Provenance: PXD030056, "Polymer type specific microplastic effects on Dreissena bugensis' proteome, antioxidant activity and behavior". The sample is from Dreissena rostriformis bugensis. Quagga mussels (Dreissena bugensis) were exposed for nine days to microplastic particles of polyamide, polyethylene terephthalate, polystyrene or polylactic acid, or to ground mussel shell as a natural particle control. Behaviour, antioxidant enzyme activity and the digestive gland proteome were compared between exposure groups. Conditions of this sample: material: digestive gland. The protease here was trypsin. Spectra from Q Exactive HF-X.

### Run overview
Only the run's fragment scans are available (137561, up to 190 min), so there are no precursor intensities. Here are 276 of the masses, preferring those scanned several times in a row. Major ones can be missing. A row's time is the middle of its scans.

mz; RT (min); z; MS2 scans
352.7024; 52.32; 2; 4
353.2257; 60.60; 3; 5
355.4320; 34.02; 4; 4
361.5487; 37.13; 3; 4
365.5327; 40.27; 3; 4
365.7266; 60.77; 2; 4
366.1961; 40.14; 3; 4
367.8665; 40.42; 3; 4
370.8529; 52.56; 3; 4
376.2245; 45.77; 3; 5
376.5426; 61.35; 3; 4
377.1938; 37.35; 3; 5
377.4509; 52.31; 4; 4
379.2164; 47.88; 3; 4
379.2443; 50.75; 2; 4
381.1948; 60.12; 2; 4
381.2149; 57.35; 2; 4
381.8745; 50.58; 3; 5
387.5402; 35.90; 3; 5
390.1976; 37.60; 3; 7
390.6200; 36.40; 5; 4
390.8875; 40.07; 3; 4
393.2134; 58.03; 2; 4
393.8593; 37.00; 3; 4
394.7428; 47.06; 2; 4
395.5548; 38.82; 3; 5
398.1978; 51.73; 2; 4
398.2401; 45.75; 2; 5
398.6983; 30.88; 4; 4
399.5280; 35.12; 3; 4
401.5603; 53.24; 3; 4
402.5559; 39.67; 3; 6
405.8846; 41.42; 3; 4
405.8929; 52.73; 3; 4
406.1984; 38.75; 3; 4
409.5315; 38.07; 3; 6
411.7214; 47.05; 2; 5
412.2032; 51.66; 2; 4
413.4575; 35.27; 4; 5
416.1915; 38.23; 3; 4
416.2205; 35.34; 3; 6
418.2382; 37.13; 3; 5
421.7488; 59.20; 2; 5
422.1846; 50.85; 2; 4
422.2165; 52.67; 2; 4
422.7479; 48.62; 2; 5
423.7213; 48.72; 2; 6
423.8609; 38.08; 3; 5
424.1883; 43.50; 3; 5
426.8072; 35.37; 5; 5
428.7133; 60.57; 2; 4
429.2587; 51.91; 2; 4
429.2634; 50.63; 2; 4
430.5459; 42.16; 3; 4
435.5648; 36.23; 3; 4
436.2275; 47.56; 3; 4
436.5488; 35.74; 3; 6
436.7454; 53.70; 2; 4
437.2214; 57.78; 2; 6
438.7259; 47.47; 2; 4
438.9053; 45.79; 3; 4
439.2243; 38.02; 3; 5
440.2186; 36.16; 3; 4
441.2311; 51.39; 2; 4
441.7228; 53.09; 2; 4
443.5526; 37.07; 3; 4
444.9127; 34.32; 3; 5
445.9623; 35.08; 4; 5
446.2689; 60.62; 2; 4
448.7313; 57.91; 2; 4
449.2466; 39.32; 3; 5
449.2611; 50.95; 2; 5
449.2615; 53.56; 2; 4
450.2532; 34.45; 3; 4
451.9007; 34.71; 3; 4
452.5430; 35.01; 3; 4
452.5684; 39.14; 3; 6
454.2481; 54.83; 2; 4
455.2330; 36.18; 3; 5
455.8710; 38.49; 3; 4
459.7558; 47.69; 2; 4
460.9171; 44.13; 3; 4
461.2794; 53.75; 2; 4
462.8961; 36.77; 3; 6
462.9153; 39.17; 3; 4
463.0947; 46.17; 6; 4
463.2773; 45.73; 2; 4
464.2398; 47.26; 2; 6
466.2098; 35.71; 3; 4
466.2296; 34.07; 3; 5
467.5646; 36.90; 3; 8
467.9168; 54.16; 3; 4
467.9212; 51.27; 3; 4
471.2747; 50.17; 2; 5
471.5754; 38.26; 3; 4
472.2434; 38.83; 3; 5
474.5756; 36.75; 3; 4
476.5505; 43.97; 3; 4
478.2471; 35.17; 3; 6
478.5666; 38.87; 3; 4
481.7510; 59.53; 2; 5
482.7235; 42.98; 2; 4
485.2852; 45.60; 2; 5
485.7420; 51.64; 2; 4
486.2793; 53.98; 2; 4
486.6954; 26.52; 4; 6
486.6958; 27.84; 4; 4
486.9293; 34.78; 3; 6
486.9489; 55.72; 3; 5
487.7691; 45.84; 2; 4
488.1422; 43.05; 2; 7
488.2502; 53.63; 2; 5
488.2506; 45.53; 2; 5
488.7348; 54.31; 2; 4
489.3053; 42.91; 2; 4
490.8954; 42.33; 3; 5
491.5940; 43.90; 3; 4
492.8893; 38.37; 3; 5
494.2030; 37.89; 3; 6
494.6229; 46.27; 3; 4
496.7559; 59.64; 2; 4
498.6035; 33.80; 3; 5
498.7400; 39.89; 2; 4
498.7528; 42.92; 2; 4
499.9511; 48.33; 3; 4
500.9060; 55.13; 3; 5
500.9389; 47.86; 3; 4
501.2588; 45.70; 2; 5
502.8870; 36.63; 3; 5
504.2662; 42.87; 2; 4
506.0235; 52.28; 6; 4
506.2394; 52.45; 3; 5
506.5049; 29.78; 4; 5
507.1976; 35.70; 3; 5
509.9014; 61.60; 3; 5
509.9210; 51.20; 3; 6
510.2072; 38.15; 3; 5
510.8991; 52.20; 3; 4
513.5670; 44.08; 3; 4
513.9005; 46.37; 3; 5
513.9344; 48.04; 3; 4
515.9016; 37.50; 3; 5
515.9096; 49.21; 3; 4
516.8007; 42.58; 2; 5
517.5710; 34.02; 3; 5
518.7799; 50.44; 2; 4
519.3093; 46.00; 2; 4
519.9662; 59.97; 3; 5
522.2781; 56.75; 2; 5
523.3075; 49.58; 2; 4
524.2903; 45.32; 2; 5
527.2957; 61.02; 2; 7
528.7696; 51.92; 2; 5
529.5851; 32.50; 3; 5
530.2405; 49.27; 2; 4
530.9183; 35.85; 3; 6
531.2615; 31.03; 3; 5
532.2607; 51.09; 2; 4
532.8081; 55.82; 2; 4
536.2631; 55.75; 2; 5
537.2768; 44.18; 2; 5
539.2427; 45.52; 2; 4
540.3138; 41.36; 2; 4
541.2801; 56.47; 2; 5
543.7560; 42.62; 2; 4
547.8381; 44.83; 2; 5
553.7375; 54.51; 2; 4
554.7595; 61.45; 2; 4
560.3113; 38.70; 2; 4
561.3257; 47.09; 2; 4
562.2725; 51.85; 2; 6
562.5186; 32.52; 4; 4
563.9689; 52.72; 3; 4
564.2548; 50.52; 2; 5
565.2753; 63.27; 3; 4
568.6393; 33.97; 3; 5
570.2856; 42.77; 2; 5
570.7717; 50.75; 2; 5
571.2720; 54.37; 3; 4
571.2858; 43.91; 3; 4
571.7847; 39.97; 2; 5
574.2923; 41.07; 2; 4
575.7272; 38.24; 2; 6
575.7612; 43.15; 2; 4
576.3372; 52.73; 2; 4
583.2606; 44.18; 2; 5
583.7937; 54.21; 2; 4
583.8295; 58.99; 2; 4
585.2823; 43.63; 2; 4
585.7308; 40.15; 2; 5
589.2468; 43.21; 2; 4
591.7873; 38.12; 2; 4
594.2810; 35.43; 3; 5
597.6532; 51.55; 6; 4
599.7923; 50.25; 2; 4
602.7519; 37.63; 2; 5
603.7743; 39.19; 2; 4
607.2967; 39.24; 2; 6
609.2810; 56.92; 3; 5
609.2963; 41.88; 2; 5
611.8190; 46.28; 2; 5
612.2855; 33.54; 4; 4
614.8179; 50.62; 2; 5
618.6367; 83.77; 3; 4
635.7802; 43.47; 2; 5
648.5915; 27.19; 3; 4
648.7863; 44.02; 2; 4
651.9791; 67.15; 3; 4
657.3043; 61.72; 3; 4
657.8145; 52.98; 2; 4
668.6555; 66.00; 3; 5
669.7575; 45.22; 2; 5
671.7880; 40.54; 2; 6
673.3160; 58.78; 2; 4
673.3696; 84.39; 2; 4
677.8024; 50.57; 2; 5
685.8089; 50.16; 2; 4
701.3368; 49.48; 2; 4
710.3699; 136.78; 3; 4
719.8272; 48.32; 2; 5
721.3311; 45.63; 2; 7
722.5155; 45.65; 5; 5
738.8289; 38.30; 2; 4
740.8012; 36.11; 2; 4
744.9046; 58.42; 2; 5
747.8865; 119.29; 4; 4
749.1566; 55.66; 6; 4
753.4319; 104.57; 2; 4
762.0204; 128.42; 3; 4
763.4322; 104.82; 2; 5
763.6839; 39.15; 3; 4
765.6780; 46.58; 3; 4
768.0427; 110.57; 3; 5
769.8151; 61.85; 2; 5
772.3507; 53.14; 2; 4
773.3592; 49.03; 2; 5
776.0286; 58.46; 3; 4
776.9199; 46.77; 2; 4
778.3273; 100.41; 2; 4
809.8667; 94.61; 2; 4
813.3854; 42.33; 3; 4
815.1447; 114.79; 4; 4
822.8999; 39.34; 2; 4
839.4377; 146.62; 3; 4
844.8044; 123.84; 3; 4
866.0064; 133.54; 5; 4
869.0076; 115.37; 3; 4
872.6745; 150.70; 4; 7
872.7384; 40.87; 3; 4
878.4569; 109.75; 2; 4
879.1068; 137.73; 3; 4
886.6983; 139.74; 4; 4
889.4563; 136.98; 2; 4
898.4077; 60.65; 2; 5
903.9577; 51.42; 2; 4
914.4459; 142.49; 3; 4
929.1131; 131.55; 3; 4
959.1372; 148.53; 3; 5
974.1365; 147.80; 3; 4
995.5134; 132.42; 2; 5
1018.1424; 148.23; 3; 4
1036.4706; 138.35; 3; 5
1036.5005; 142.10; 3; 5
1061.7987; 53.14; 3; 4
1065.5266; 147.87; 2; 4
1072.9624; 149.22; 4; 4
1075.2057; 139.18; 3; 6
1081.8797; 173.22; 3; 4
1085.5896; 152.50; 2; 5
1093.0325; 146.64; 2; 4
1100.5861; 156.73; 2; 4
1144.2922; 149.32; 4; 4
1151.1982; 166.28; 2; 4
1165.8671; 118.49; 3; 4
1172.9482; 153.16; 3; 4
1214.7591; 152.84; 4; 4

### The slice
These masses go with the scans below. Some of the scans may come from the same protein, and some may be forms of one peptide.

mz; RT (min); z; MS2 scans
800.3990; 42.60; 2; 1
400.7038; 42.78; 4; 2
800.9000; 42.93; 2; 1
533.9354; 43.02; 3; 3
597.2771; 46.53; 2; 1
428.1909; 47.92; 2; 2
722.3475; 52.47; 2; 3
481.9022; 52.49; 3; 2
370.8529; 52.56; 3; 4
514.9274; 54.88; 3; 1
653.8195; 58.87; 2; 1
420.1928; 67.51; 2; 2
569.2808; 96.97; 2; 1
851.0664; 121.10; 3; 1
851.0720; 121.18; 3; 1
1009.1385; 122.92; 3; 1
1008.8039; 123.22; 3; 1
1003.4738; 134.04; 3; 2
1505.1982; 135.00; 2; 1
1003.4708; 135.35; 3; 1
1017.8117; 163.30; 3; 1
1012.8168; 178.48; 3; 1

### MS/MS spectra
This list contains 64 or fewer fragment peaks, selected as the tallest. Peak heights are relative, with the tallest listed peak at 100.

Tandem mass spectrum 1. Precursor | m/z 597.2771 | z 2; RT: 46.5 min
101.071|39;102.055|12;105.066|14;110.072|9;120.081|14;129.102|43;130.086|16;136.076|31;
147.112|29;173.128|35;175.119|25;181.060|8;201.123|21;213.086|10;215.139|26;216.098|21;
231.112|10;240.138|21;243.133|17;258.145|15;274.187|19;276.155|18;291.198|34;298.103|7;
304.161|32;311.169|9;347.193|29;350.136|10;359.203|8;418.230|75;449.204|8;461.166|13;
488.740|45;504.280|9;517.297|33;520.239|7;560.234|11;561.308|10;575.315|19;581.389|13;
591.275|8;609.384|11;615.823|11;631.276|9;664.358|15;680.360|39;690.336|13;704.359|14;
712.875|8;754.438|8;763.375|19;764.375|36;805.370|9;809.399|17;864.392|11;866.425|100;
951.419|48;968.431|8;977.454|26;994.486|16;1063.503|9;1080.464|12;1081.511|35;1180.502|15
Assignments:
imm. E: 102.055
y1+: 175.119
a2+: 215.139
b2+: 243.133
y2+: 304.161
y4+: 504.280
y5+: 575.315
y6+: 704.359
y7+: 864.392
y8+: 951.419
y9+: 1080.464
Call: IESC[+57.0215]EASLER [99%]
From: NADP-dependent oxidoreductase domain-containing protein (DPMN_070776, A0A9D4BVX2, Dreissena polymorpha)

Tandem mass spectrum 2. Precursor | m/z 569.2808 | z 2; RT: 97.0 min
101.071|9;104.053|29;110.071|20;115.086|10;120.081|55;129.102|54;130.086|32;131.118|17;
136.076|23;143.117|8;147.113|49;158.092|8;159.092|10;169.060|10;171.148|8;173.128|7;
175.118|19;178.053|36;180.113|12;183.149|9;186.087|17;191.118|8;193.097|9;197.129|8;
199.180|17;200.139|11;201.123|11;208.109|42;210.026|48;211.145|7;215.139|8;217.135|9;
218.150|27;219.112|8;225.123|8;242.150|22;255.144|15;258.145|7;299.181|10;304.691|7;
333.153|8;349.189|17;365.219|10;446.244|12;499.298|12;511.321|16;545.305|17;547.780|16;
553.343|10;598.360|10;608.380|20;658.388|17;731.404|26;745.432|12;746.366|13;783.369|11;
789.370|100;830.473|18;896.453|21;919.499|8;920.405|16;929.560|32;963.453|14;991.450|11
Assignments:
imm. M: 104.053
a1+: 115.086
imm. F: 120.081
y1-H2O+: 129.102
y1-NH3+: 130.086
y1+: 147.113
y2-H2O+: 200.139
y2-NH3+: 201.123
y2+: 218.150
b2+: 299.181
y3+: 349.189
b3+: 446.244
b6+: 789.370
b7+: 920.405
a8+: 963.453
b8+: 991.450
Call: [+43.0058]-VRFPMDMAK [70%]
From: NADP-dependent oxidoreductase domain-containing protein (DPMN_070776, A0A9D4BVX2, Dreissena polymorpha), if the peptide is right

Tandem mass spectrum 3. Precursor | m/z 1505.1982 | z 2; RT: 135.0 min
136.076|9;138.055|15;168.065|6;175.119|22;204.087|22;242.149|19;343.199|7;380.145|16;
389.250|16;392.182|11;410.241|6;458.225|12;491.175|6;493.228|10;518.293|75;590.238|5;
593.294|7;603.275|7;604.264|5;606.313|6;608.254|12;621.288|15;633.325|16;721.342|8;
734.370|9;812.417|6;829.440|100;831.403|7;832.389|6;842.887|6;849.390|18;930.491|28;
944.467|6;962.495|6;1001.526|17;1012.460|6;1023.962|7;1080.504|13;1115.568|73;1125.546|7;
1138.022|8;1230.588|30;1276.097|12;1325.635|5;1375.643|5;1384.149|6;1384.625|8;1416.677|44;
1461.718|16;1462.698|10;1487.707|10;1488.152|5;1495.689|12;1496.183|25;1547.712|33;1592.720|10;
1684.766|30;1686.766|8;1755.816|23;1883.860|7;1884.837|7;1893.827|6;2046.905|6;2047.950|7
Assignments:
imm. Y: 136.076
y1+: 175.119
b2+: 242.149
b3+: 343.199
TDY internal: 380.145
y3+: 389.250
DYI internal: 392.182
b4+: 458.225
TDYI internal: 493.228
y4+: 518.293
a5+: 593.294
b5-H2O+: 603.275
b5-NH3+: 604.264
b5+: 621.288
y5+: 633.325
b6+: 734.370
y7-NH3+: 812.417
y7+: 829.440
b7-H2O+: 831.403
b7-NH3+: 832.389
y14++: 842.887
b7+: 849.390
y8+: 930.491
b8-H2O+: 944.467
b8+: 962.495
y9+: 1001.526
y17++: 1023.962
y18++: 1080.504
y10+: 1115.568
b9+: 1125.546
y19++: 1138.022
y11+: 1230.588
y21++: 1276.097
y23-NH3++: 1375.643
y23++: 1384.149
y12+: 1416.677
b12+: 1461.718
parent-H2O++: 1495.689
parent-NH3++: 1496.183
y13+: 1547.712
b13+: 1592.720
y14+: 1684.766
y15+: 1755.816
y16+: 1883.860
b15+: 1893.827
y17+: 2046.905
Call: LQTDYIDLYQAHMWDNATPVDETLR isolated at M+1 [90%]
From: NADP-dependent oxidoreductase domain-containing protein (DPMN_070776, A0A9D4BVX2, Dreissena polymorpha)

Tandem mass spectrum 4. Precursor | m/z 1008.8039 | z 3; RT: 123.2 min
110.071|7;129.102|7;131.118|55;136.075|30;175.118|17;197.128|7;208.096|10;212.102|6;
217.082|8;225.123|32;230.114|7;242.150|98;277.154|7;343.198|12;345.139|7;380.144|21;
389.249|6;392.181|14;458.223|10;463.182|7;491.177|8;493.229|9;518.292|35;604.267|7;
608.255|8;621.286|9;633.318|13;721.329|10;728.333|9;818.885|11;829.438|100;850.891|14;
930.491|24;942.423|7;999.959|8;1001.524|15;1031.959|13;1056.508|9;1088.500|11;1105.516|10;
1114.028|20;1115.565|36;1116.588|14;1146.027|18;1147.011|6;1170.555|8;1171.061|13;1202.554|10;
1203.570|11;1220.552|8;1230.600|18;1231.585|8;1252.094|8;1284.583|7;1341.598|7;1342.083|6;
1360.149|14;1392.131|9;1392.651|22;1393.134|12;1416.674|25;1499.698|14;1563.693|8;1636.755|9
Assignments:
imm. H: 110.071
imm. Y: 136.075
y1+: 175.118
PV internal: 197.128
QT-H2O internal: 212.102
TD internal: 217.082
b2-NH3+: 225.123
QT internal: 230.114
b2+: 242.150
YI internal: 277.154
b3+: 343.198
QTD internal: 345.139
TDY internal: 380.144
y3+: 389.249
DYI internal: 392.181
b4+: 458.223
TDYI internal: 493.229
y4+: 518.292
b5-NH3+: 604.267
b5+: 621.286
y5+: 633.318
y14-CH4SO++: 818.885
y7+: 829.438
y14++: 850.891
y8+: 930.491
y17-CH4SO++: 999.959
y9+: 1001.524
y17++: 1031.959
y18-CH4SO++: 1056.508
y18++: 1088.500
y19-CH4SO++: 1114.028
y10+: 1115.565
y19++: 1146.027
b19++: 1147.011
y20-CH4SO++: 1170.555
y20-CH4SO++ isotope: 1171.061
y20++: 1202.554
y11+: 1230.600
y22++: 1341.598
y23++: 1392.131
y12+: 1416.674
y13+: 1563.693
Call: LQTDYIDLYQAHM[+15.9949]WDNATPVDETLR [99%]
From: NADP-dependent oxidoreductase domain-containing protein (DPMN_070776, A0A9D4BVX2, Dreissena polymorpha)

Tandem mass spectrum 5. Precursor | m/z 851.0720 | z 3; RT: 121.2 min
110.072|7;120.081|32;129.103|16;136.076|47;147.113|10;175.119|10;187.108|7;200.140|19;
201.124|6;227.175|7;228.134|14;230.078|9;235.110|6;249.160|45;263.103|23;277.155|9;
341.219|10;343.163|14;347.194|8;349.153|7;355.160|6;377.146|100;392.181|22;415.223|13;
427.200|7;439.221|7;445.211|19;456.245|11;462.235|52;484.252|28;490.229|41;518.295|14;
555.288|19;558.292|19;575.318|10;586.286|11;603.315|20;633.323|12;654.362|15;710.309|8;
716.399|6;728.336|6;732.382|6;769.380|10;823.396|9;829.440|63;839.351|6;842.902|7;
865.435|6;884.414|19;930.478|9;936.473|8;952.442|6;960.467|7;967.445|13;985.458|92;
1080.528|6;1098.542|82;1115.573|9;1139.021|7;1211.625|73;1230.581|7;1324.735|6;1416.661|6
Against scan 4, the neutral mass is about 473.20 Da lighter. Shared peaks include scan 4's y1+, y4+, y5+, y7+, y8+, y10+, y11+ and y12+.
Assignments:
imm. H: 110.072
imm. Y: 136.076
y1+: 175.119
a2+: 249.160
b2+: 277.155
b3+: 392.181
y7++: 415.223
y4+: 518.295
y10++: 558.292
y5+: 633.323
b11-NH3++: 710.309
y6+: 732.382
y7+: 829.440
y14++: 842.902
y8+: 930.478
y18++: 1080.528
y10-NH3+: 1098.542
y10+: 1115.573
y11+: 1230.581
y12+: 1416.661
Call: YIDLYQAHMWDNATPVDETLR [99%]
From: NADP-dependent oxidoreductase domain-containing protein (DPMN_070776, A0A9D4BVX2, Dreissena polymorpha)

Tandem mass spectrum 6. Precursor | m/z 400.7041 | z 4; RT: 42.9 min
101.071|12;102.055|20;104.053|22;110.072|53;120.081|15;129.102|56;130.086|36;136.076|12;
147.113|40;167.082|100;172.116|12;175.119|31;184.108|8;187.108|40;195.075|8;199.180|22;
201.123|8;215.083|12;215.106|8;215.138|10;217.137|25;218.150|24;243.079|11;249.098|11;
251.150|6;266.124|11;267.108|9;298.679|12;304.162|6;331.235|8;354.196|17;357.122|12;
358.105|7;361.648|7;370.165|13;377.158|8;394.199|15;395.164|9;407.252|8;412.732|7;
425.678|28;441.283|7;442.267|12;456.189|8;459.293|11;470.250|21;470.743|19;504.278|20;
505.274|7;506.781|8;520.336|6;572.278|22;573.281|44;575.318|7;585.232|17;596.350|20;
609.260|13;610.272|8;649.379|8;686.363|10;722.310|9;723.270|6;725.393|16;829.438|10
Against scan 1, this peptide measures about 406.25 Da heavier. The peaks in common include that scan's y1+, y2+, y4+ and y5+. Shifted by that mass: that scan's b2+ to 649.379 (b5+ here).
Assignments:
imm. E: 102.055
imm. H: 110.072
y1+: 175.119
y2+: 304.162
b3+: 407.252
y4+: 504.278
b4+: 520.336
y5+: 575.318
b5+: 649.379
Call: RHIIESC[+57.0215]EASLER [90%]
From: NADP-dependent oxidoreductase domain-containing protein (DPMN_070776, A0A9D4BVX2, Dreissena polymorpha)
Likely interfering peptide: QMDVEHQIAK/3 at m/z 400.20, with y1+ 147.113, y2+ 218.150, y3+ 331.235, y4+ 459.293, y5+ 596.350, y6+ 725.393

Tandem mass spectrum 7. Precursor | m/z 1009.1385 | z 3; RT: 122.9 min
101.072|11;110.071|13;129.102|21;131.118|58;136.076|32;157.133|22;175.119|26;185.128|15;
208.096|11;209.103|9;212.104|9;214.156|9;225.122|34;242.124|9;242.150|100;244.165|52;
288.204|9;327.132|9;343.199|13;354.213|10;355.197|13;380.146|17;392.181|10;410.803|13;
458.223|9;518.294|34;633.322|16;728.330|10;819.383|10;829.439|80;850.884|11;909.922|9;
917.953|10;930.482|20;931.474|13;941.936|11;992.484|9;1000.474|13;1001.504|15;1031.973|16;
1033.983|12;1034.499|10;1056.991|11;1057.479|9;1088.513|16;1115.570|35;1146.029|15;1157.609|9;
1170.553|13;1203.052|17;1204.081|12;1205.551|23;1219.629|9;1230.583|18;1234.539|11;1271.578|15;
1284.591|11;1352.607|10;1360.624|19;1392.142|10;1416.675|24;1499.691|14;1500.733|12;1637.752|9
Assignments:
imm. Q: 101.072
imm. H: 110.071
imm. Y: 136.076
y1+: 175.119
AH internal: 209.103
a2+: 214.156
b2-NH3+: 225.122
b2+: 242.150
y2+: 288.204
b3+: 343.199
TDY internal: 380.146
DYI internal: 392.181
b4+: 458.223
y4+: 518.294
y5+: 633.322
y7+: 829.439
y14++: 850.884
y8+: 930.482
y16-NH3++: 941.936
y17++: 1031.973
y18++: 1088.513
y10+: 1115.570
y19++: 1146.029
y11+: 1230.583
y23++: 1392.142
y12+: 1416.675
Call: LQTDYIDLYQAHM[+15.9949]WDNATPVDETLR isolated at M+1 [90%] / LQTDYIDLYQAH[+15.9949]MWDNATPVDETLR isolated at M+1 [10%]
From: NADP-dependent oxidoreductase domain-containing protein (DPMN_070776, A0A9D4BVX2, Dreissena polymorpha)

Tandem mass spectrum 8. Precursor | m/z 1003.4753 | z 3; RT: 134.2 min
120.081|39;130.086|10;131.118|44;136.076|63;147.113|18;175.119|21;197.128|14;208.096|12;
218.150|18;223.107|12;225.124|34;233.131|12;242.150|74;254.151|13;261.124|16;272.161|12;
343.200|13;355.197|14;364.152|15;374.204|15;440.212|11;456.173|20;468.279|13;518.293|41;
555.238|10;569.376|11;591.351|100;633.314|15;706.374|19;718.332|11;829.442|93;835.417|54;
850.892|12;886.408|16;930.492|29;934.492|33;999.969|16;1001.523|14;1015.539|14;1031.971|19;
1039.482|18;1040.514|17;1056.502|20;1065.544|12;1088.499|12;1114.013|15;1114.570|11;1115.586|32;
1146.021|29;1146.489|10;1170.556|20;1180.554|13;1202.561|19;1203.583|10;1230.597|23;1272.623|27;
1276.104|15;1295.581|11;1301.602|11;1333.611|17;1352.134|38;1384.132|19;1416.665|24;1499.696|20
Compared with scan 4, this peptide measures about 15.99 Da lighter. The peaks in common include scan 4's y4+, y5+, y7+, y8+, y9+, y10+, y11+ and y12+. Shifted by that mass, divided by the ion's charge: that scan's y22++ to 1333.611, y23++ to 1384.132.
Assignments:
imm. Y: 136.076
y1+: 175.119
b2-NH3+: 225.124
b2+: 242.150
b3+: 343.200
b4-H2O+: 440.212
y4+: 518.293
y5+: 633.314
y7+: 829.442
y8+: 930.492
y9+: 1001.523
y10+: 1115.586
y11+: 1230.597
y21++: 1276.104
b22-H2O++: 1301.602
y22++: 1333.611
y23++: 1384.132
y12+: 1416.665
Call: LQTDYIDLYQAHMWDNATPVDETLR [99%]
From: NADP-dependent oxidoreductase domain-containing protein (DPMN_070776, A0A9D4BVX2, Dreissena polymorpha)

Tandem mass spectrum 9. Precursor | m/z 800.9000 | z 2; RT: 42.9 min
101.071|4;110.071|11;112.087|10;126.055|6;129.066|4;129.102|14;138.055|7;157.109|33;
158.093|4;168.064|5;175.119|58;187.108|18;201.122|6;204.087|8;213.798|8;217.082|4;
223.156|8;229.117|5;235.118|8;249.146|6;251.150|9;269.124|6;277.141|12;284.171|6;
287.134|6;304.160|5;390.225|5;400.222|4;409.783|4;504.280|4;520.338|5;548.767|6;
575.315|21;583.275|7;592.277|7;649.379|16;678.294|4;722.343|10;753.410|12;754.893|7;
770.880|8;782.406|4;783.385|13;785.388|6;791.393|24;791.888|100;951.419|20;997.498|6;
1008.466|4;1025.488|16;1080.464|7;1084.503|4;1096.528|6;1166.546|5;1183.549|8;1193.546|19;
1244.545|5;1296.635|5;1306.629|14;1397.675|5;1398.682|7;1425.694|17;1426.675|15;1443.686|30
Assignments:
imm. H: 110.071
imm. R-NH3: 112.087
y1-H2O+: 157.109
y1-NH3+: 158.093
y1+: 175.119
SL internal: 201.122
ES internal: 217.082
HI-CO internal: 223.156
HI internal: 251.150
b2-NH3+: 277.141
y2-NH3+: 287.134
y2+: 304.160
b3-NH3+: 390.225
y3-NH3+: 400.222
y4+: 504.280
b4+: 520.338
b9++: 548.767
y5+: 575.315
b10-H2O++: 583.275
b10++: 592.277
b5+: 649.379
y12++: 722.343
parent-H2O++: 791.393
parent-NH3++: 791.888
y8+: 951.419
b8-NH3+: 1008.466
b8+: 1025.488
y9+: 1080.464
b9+: 1096.528
b10+: 1183.549
y10+: 1193.546
b11+: 1296.635
y11+: 1306.629
a12+: 1397.675
a12+ isotope: 1398.682
b12+: 1425.694
y12-NH3+: 1426.675
y12+: 1443.686
Call: RHIIESC[+57.0215]EASLER isolated at M+1 [99%]
From: NADP-dependent oxidoreductase domain-containing protein (DPMN_070776, A0A9D4BVX2, Dreissena polymorpha)

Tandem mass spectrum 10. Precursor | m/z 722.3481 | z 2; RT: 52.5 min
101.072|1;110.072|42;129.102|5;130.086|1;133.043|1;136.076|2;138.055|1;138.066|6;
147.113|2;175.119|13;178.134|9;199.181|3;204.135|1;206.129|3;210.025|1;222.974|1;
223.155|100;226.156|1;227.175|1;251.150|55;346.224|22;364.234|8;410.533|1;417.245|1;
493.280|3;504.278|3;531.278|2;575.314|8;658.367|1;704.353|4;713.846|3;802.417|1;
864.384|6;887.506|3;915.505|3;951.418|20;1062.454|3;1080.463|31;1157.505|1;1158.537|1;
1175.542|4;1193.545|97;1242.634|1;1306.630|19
Compared with scan 6, this peptide measures about 156.11 Da lighter. Shared peaks include that scan's y1+, y4+ and y5+. Shifted by that mass: scan 6's b3+ to 251.150 (b2+ here), b4+ to 364.234 (b3+ here), b5+ to 493.280 (b4+ here).
Assignments:
imm. H: 110.072
imm. C(cam): 133.043
y1+: 175.119
II-CO internal: 199.181
a2+: 223.155
II internal: 227.175
b2+: 251.150
b3-H2O+: 346.224
b3+: 364.234
y3+: 417.245
b4+: 493.280
y4+: 504.278
y5+: 575.314
y6+: 704.353
y7+: 864.384
y8+: 951.418
y9-H2O+: 1062.454
y9+: 1080.463
y10-H2O+: 1175.542
y10+: 1193.545
y11+: 1306.630
Call: HIIESC[+57.0215]EASLER [99%]
From: NADP-dependent oxidoreductase domain-containing protein (DPMN_070776, A0A9D4BVX2, Dreissena polymorpha)

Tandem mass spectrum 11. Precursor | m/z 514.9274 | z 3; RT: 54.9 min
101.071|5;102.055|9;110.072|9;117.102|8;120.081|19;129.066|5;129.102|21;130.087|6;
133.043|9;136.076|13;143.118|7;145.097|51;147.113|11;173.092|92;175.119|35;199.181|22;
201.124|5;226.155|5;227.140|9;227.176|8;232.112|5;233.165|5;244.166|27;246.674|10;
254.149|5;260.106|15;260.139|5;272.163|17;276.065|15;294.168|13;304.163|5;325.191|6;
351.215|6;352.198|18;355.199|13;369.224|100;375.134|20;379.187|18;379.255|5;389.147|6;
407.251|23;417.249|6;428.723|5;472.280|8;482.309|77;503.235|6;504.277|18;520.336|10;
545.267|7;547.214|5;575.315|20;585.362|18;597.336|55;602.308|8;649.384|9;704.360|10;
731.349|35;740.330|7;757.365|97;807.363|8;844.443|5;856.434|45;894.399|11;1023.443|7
Relative to scan 6, this peptide measures about 57.03 Da lighter. Shared peaks include that scan's b3+, b4+, b5+, y1+, y2+, y4+ and y5+.
Assignments:
imm. E: 102.055
imm. H: 110.072
y1+: 175.119
b2+: 294.168
y2+: 304.163
b5++: 325.191
a3+: 379.255
b3+: 407.251
y3+: 417.249
y4+: 504.277
b4+: 520.336
y5+: 575.315
b5+: 649.384
y6+: 704.360
y7+: 807.363
y8+: 894.399
y9+: 1023.443
Call: RHIIESCEASLER [99%]
From: NADP-dependent oxidoreductase domain-containing protein (DPMN_070776, A0A9D4BVX2, Dreissena polymorpha)

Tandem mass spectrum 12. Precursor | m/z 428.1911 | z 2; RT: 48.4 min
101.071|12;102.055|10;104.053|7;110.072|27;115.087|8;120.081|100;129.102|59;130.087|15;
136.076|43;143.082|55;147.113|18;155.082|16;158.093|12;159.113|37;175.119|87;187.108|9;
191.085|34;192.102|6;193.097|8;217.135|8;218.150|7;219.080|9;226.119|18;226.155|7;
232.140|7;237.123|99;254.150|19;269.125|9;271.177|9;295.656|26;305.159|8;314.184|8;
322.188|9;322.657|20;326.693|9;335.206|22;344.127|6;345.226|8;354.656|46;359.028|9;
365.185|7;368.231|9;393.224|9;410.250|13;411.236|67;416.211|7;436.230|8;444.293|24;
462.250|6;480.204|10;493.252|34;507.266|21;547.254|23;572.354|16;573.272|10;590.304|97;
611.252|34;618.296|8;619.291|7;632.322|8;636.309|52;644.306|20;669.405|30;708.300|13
Assignments:
imm. M: 104.053
imm. F: 120.081
y1-H2O+: 129.102
y1-NH3+: 130.087
y1+: 147.113
a2+: 217.135
y2+: 218.150
y6-CH4SO++: 322.657
y6++: 354.656
y3+: 365.185
y4-CH4SO+: 416.211
y5-CH4SO+: 547.254
y5+: 611.252
y6-CH4SO+: 644.306
y6+: 708.300
Call: FPMDM[+15.9949]AK [95%]
From: NADP-dependent oxidoreductase domain-containing protein (DPMN_070776, A0A9D4BVX2, Dreissena polymorpha)

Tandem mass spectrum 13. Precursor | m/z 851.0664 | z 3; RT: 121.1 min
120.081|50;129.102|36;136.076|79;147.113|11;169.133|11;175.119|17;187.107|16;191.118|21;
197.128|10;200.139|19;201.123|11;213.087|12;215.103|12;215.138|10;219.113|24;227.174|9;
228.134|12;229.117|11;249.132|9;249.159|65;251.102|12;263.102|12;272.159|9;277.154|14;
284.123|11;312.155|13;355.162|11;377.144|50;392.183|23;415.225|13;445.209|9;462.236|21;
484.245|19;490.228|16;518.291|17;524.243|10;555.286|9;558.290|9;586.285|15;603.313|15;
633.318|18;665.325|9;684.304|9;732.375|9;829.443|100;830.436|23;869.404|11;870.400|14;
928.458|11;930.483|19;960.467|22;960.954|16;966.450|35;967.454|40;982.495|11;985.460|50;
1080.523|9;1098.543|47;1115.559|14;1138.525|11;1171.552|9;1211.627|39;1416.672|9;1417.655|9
The same precursor as scan 5 and at about the same time. Recurring here: that scan's y6+, y7+, y7++, y8+, y10+, y10++, y12+ and y18++.
Assignments:
imm. Y: 136.076
y1+: 175.119
a2+: 249.159
b2+: 277.154
PVD internal: 312.155
b3+: 392.183
y7++: 415.225
y4+: 518.291
y10++: 558.290
y5+: 633.318
y6+: 732.375
y7+: 829.443
y15-H2O++: 869.404
y8+: 930.483
y18++: 1080.523
y10-NH3+: 1098.543
y10+: 1115.559
y12+: 1416.672
Call: YIDLYQAHMWDNATPVDETLR [99%]
From: NADP-dependent oxidoreductase domain-containing protein (DPMN_070776, A0A9D4BVX2, Dreissena polymorpha)

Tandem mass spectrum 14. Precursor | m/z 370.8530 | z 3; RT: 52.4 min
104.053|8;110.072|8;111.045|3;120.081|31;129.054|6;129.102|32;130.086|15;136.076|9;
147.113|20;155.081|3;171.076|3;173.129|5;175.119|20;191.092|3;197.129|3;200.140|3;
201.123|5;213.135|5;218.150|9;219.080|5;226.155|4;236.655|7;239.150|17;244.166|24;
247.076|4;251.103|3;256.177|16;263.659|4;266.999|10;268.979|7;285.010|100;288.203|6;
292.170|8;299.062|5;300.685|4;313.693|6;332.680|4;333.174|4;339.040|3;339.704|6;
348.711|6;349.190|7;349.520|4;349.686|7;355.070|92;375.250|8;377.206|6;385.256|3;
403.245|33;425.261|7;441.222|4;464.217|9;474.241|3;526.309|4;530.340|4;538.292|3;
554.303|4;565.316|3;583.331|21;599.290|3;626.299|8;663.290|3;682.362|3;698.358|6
Assignments:
imm. M: 104.053
b2-NH3++: 120.081
y1-H2O+: 129.102
y1-NH3+: 130.086
y1+: 147.113
y2-H2O+: 200.140
y2-NH3+: 201.123
y2+: 218.150
b2-NH3+: 239.150
b2+: 256.177
y3+: 349.190
parent-CH4SO+++: 349.520
a3+: 375.250
b3+: 403.245
y4+: 464.217
b5-CH4SO+: 583.331
b6-CH4SO+: 698.358
Call: VRFPM[+15.9949]DMAK [99%]
From: NADP-dependent oxidoreductase domain-containing protein (DPMN_070776, A0A9D4BVX2, Dreissena polymorpha)

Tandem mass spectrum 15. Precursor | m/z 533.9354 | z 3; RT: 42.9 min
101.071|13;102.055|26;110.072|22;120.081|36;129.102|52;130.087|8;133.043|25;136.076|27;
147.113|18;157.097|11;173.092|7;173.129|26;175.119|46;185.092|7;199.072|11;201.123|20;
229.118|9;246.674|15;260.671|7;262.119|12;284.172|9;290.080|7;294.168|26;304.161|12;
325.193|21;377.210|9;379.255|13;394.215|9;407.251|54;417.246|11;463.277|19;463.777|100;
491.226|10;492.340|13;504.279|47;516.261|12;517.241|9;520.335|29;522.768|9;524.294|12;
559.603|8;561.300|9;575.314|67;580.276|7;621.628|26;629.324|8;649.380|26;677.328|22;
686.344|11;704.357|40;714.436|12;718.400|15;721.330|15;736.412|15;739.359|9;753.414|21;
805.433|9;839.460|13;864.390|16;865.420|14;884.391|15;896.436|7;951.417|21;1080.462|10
Same neutral mass as scan 6, at another charge and at about the same time. Shared peaks include scan 6's b3+, b4+, b5+, y1+, y2+, y4+ and y5+.
Assignments:
imm. E: 102.055
imm. H: 110.072
imm. C(cam): 133.043
SL-CO internal: 173.129
y1+: 175.119
SL internal: 201.123
b4++: 260.671
C[+57.0215]E internal: 290.080
b2+: 294.168
y2+: 304.161
b5++: 325.193
a3+: 379.255
b3+: 407.251
y3+: 417.246
a4+: 492.340
y4+: 504.279
b4+: 520.335
y5+: 575.314
b5+: 649.380
y6-H2O+: 686.344
y6+: 704.357
b6-H2O+: 718.400
b6+: 736.412
y7+: 864.390
b7+: 896.436
y8+: 951.417
y9+: 1080.462
Call: RHIIESC[+57.0215]EASLER [99%]
From: NADP-dependent oxidoreductase domain-containing protein (DPMN_070776, A0A9D4BVX2, Dreissena polymorpha)

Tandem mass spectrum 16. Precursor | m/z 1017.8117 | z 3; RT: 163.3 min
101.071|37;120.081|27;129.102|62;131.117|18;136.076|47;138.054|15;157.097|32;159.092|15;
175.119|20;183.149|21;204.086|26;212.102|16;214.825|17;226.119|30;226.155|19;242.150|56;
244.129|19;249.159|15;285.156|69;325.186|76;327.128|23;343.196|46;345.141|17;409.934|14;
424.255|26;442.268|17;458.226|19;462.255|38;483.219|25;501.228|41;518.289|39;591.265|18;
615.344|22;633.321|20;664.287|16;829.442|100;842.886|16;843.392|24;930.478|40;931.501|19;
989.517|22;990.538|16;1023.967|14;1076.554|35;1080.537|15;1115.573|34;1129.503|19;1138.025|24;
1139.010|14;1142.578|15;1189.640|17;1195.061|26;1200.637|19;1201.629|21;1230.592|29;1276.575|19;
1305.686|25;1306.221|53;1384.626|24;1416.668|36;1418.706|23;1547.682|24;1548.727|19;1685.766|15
Compared with scan 8, this peptide measures about 43.01 Da heavier. Shared peaks include that scan's y1+, y4+, y5+, y7+, y8+, y10+, y11+ and y12+. Moved by the same mass: scan 8's b2+ to 285.156.
Assignments:
imm. Q: 101.071
a1+: 129.102
imm. Y: 136.076
b1+: 157.097
imm. W: 159.092
y1+: 175.119
b2+: 285.156
QTD-H2O internal: 327.128
QTD internal: 345.141
b4-H2O+: 483.219
b4+: 501.228
y4+: 518.289
y5+: 633.321
b5+: 664.287
y7+: 829.442
y14++: 842.886
y14++ isotope: 843.392
y8+: 930.478
y17++: 1023.967
y10+: 1115.573
y19-NH3++: 1129.503
y19++: 1138.025
y11+: 1230.592
y12+: 1416.668
Call: [+43.0058]-LQTDYIDLYQAHMWDNATPVDETLR [85%]
From: NADP-dependent oxidoreductase domain-containing protein (DPMN_070776, A0A9D4BVX2, Dreissena polymorpha)

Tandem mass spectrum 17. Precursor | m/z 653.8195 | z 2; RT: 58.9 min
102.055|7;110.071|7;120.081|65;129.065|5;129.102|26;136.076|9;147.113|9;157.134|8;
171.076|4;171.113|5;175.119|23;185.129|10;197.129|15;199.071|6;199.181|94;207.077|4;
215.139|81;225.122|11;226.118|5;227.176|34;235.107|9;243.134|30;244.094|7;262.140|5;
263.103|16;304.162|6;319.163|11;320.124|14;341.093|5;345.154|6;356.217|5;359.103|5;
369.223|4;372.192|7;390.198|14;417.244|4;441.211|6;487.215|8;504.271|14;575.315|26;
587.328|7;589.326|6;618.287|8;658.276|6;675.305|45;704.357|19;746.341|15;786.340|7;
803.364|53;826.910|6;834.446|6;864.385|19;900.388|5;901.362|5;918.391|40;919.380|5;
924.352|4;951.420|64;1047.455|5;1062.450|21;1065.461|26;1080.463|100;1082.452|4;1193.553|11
Compared with scan 1, this peptide measures about 113.08 Da heavier. Recurring here: that scan's y1+, y2+, y5+, y6+, y7+, y8+ and y9+. Shifted by that mass: that scan's b2+ to 356.217 (b3+ here).
Assignments:
imm. E: 102.055
y1+: 175.119
a2+: 199.181
IE-CO internal: 215.139
IE-H2O internal: 225.122
b2+: 227.176
IE internal: 243.134
y2+: 304.162
b3+: 356.217
y3+: 417.244
y5+: 575.315
y6+: 704.357
b7+: 803.364
y7+: 864.385
y8+: 951.420
y9-H2O+: 1062.450
y9+: 1080.463
y10+: 1193.553
Call: IIESC[+57.0215]EASLER [99%]
From: NADP-dependent oxidoreductase domain-containing protein (DPMN_070776, A0A9D4BVX2, Dreissena polymorpha)

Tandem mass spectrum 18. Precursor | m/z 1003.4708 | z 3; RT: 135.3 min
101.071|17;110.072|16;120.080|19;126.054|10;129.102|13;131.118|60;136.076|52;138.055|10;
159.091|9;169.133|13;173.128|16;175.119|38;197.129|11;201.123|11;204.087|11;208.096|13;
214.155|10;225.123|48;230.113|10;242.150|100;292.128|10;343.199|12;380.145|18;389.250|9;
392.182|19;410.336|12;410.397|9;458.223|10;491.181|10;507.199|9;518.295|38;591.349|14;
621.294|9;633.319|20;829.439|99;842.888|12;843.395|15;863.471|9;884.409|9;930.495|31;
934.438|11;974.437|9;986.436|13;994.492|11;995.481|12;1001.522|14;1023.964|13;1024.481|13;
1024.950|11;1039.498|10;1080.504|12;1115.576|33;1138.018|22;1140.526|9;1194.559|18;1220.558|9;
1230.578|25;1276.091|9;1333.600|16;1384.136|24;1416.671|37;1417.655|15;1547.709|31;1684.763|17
Same precursor as scan 8. Recurring here: scan 8's y8+, y9+, y10+, y11+, y12+, y21++, y22++ and y23++.
Assignments:
imm. Q: 101.071
imm. H: 110.072
imm. Y: 136.076
imm. W: 159.091
PV-CO internal: 169.133
y1+: 175.119
PV internal: 197.129
a2+: 214.155
b2-NH3+: 225.123
QT internal: 230.113
b2+: 242.150
YQ internal: 292.128
b3+: 343.199
TDY internal: 380.145
y3+: 389.250
DYI internal: 392.182
b4+: 458.223
y4+: 518.295
b5+: 621.294
y5+: 633.319
y7+: 829.439
y14++: 842.888
y14++ isotope: 843.395
y8+: 930.495
y9+: 1001.522
y17++: 1023.964
y18++: 1080.504
y10+: 1115.576
y19++: 1138.018
y20++: 1194.559
y11+: 1230.578
y21++: 1276.091
y22++: 1333.600
y23++: 1384.136
y12+: 1416.671
b24++: 1417.655
y13+: 1547.709
y14+: 1684.763
Call: LQTDYIDLYQAHMWDNATPVDETLR [99%]
From: NADP-dependent oxidoreductase domain-containing protein (DPMN_070776, A0A9D4BVX2, Dreissena polymorpha)

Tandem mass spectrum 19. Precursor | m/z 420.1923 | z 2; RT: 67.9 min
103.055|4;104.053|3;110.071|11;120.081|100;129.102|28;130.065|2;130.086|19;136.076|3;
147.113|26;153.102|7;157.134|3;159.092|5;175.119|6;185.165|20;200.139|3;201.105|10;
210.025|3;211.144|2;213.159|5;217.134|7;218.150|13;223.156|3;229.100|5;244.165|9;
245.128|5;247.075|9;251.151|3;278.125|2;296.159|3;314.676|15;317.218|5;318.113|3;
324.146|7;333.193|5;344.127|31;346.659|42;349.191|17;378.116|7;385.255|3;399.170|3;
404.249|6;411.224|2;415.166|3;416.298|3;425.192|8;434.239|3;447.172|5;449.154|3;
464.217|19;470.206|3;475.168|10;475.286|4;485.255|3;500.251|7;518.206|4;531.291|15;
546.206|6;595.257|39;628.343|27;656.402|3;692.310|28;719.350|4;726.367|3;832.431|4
Against scan 12, this peptide measures about 16.00 Da lighter. The peaks in common include that scan's y1+ and y2+. Moved by the same mass, divided by the ion's charge: scan 12's y3+ to 349.191, y5+ to 595.257, y6+ to 692.310, y6++ to 346.659.
Assignments:
imm. M: 104.053
imm. F: 120.081
y1-H2O+: 129.102
y1-NH3+: 130.086
y1+: 147.113
y2-H2O+: 200.139
PM-CO internal: 201.105
a2+: 217.134
y2+: 218.150
PM internal: 229.100
b2+: 245.128
MD internal: 247.075
DMA internal: 318.113
PMD internal: 344.127
y6++: 346.659
y3+: 349.191
MDM internal: 378.116
MDMA internal: 449.154
y4+: 464.217
PMDM internal: 475.168
PMDMA internal: 546.206
y5+: 595.257
y6+: 692.310
Call: FPMDMAK [98%]
From: NADP-dependent oxidoreductase domain-containing protein (DPMN_070776, A0A9D4BVX2, Dreissena polymorpha)

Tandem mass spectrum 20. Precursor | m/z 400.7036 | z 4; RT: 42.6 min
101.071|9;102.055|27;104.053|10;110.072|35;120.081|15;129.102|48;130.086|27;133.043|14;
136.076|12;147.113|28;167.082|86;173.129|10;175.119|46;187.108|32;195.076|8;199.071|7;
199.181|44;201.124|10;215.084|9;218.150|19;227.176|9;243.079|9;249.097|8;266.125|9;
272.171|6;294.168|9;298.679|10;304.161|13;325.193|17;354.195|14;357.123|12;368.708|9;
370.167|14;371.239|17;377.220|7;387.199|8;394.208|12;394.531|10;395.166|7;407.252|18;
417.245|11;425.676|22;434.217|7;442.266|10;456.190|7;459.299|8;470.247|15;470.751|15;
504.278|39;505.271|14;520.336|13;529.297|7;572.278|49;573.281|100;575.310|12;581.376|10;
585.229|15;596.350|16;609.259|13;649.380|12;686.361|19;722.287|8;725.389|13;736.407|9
Same neutral mass as scan 15, in a different charge state and at about the same time. Recurring here: scan 15's b5+, b5++, b6+, y1+, y2+, y3+, y4+ and y5+.
Assignments:
imm. E: 102.055
imm. H: 110.072
imm. C(cam): 133.043
y1+: 175.119
b2+: 294.168
y2+: 304.161
b5++: 325.193
b6++: 368.708
b3+: 407.252
y3+: 417.245
y4+: 504.278
b4+: 520.336
y5+: 575.310
b5+: 649.380
b6+: 736.407
Call: RHIIESC[+57.0215]EASLER [99%]
From: NADP-dependent oxidoreductase domain-containing protein (DPMN_070776, A0A9D4BVX2, Dreissena polymorpha)

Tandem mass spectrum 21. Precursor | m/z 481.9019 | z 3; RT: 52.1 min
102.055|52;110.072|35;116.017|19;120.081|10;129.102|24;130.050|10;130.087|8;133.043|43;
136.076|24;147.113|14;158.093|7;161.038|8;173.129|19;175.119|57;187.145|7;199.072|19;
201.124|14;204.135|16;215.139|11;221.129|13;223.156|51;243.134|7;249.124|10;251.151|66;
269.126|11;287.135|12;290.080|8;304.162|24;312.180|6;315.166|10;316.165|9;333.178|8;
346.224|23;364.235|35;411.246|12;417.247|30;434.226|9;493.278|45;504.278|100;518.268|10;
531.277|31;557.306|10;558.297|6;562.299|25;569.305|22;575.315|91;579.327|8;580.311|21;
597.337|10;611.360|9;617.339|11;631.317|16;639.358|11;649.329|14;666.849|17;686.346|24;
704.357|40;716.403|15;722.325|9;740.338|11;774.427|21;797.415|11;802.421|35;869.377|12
The same neutral mass as scan 10, at another charge and at about the same time. Shared peaks include that scan's b2+, b3+, b4+, y1+, y3+, y4+, y5+ and y6+.
Assignments:
imm. E: 102.055
imm. H: 110.072
imm. C(cam): 133.043
y1-NH3+: 158.093
y1+: 175.119
IE-CO internal: 215.139
a2+: 223.156
IE internal: 243.134
b2+: 251.151
y2-NH3+: 287.135
C[+57.0215]E internal: 290.080
y2+: 304.162
b3-H2O+: 346.224
b3+: 364.235
y3+: 417.247
b4+: 493.278
y4+: 504.278
y5-H2O+: 557.306
b5-H2O+: 562.299
y5+: 575.315
b5+: 580.311
y6-H2O+: 686.346
y6+: 704.357
b6-H2O+: 722.325
b6+: 740.338
b7+: 869.377
Call: HIIESC[+57.0215]EASLER [99%]
From: NADP-dependent oxidoreductase domain-containing protein (DPMN_070776, A0A9D4BVX2, Dreissena polymorpha)
Likely interfering peptide: LSNRPAYLPTEGK/3 at m/z 482.60, with y1+ 147.113, b2+ 201.124, y2+ 204.135, b3+ 315.166, y3+ 333.178, y4+ 434.226, y5+ 531.277, b6+ 639.358, b7+ 802.421

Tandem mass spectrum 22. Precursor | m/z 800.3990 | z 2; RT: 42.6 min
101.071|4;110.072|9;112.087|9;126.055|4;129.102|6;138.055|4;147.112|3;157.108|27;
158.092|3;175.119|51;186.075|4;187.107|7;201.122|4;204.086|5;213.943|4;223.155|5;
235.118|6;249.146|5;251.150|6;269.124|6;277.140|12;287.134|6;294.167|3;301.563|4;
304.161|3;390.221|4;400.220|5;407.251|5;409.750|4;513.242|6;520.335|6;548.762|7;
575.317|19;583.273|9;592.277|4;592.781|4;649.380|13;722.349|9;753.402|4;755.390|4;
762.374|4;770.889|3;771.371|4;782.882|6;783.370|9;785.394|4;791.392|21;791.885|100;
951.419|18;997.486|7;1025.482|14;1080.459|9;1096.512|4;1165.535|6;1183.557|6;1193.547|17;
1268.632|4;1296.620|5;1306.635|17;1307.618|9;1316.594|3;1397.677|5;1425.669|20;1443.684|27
Same neutral mass as scan 15, at another charge and at about the same time. The peaks in common include that scan's b3+, b4+, b5+, y1+, y2+, y5+, y8+ and y9+.
Assignments:
imm. H: 110.072
imm. R-NH3: 112.087
y1-H2O+: 157.108
y1-NH3+: 158.092
y1+: 175.119
SL internal: 201.122
HI-CO internal: 223.155
HI internal: 251.150
b2-NH3+: 277.140
y2-NH3+: 287.134
b2+: 294.167
y2+: 304.161
b3-NH3+: 390.221
y3-NH3+: 400.220
b3+: 407.251
b8++: 513.242
b4+: 520.335
b9++: 548.762
y5+: 575.317
b10-H2O++: 583.273
b10++: 592.277
b10++ isotope: 592.781
b5+: 649.380
y12++: 722.349
parent-H2O++: 791.392
parent-NH3++: 791.885
y8+: 951.419
a8+: 997.486
b8+: 1025.482
y9+: 1080.459
b9+: 1096.512
b10-H2O+: 1165.535
b10+: 1183.557
y10+: 1193.547
a11+: 1268.632
b11+: 1296.620
y11+: 1306.635
a12+: 1397.677
b12+: 1425.669
y12+: 1443.684
Call: RHIIESC[+57.0215]EASLER [99%]
From: NADP-dependent oxidoreductase domain-containing protein (DPMN_070776, A0A9D4BVX2, Dreissena polymorpha)

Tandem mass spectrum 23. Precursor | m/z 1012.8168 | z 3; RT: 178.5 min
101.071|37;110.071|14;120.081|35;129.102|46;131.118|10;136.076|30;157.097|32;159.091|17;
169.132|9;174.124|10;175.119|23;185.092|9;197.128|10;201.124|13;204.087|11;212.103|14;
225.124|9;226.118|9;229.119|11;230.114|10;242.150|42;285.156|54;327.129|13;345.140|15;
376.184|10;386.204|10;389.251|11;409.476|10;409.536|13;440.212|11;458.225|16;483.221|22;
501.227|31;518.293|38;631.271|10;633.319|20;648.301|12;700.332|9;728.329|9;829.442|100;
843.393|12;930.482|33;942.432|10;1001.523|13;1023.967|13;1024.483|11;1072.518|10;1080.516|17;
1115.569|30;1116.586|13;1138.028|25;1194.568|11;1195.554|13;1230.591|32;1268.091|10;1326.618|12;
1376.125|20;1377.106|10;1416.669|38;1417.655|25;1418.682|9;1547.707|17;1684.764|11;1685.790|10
Assignments: -
Call: none found

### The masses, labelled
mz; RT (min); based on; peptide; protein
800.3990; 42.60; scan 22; RHIIESC[+57.0215]EASLER; NADP-dependent oxidoreductase domain-containing protein (A0A9D4BVX2)
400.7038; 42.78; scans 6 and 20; RHIIESC[+57.0215]EASLER; NADP-dependent oxidoreductase domain-containing protein (A0A9D4BVX2)
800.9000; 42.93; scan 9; RHIIESC[+57.0215]EASLER isolated at M+1; NADP-dependent oxidoreductase domain-containing protein (A0A9D4BVX2)
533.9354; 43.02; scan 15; RHIIESC[+57.0215]EASLER; NADP-dependent oxidoreductase domain-containing protein (A0A9D4BVX2)
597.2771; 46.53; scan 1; IESC[+57.0215]EASLER; NADP-dependent oxidoreductase domain-containing protein (A0A9D4BVX2)
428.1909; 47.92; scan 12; FPMDM[+15.9949]AK; NADP-dependent oxidoreductase domain-containing protein (A0A9D4BVX2)
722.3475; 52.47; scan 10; HIIESC[+57.0215]EASLER; NADP-dependent oxidoreductase domain-containing protein (A0A9D4BVX2)
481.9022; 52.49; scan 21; HIIESC[+57.0215]EASLER; NADP-dependent oxidoreductase domain-containing protein (A0A9D4BVX2)
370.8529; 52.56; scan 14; VRFPM[+15.9949]DMAK; NADP-dependent oxidoreductase domain-containing protein (A0A9D4BVX2)
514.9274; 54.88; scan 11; RHIIESCEASLER; NADP-dependent oxidoreductase domain-containing protein (A0A9D4BVX2)
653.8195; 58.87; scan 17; IIESC[+57.0215]EASLER; NADP-dependent oxidoreductase domain-containing protein (A0A9D4BVX2)
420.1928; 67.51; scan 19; FPMDMAK; NADP-dependent oxidoreductase domain-containing protein (A0A9D4BVX2)
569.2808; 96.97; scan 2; [+43.0058]-VRFPMDMAK (uncertain); NADP-dependent oxidoreductase domain-containing protein (A0A9D4BVX2), if the peptide is right
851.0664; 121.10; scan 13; YIDLYQAHMWDNATPVDETLR; NADP-dependent oxidoreductase domain-containing protein (A0A9D4BVX2)
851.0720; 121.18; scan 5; YIDLYQAHMWDNATPVDETLR; NADP-dependent oxidoreductase domain-containing protein (A0A9D4BVX2)
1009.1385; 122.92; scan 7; LQTDYIDLYQAHM[+15.9949]WDNATPVDETLR isolated at M+1 (site uncertain); NADP-dependent oxidoreductase domain-containing protein (A0A9D4BVX2)
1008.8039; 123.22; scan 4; LQTDYIDLYQAHM[+15.9949]WDNATPVDETLR; NADP-dependent oxidoreductase domain-containing protein (A0A9D4BVX2)
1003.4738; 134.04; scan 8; LQTDYIDLYQAHMWDNATPVDETLR; NADP-dependent oxidoreductase domain-containing protein (A0A9D4BVX2)
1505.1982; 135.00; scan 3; LQTDYIDLYQAHMWDNATPVDETLR isolated at M+1; NADP-dependent oxidoreductase domain-containing protein (A0A9D4BVX2)
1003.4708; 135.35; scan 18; LQTDYIDLYQAHMWDNATPVDETLR; NADP-dependent oxidoreductase domain-containing protein (A0A9D4BVX2)
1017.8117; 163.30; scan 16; [+43.0058]-LQTDYIDLYQAHMWDNATPVDETLR; NADP-dependent oxidoreductase domain-containing protein (A0A9D4BVX2)
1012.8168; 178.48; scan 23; unlabelled; -

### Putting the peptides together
- Scans 1, 3, 4, 5, 6, 7, 8, 9, 10, 11, 12, 13, 14, 15, 16, 17, 18, 19, 20, 21 and 22: 8 peptides of NADP-dependent oxidoreductase domain-containing protein (DPMN_070776, A0A9D4BVX2, Dreissena polymorpha). These scans cover residues 98-106 and 116-153 of its 374 residues. Scan 2 may belong here too.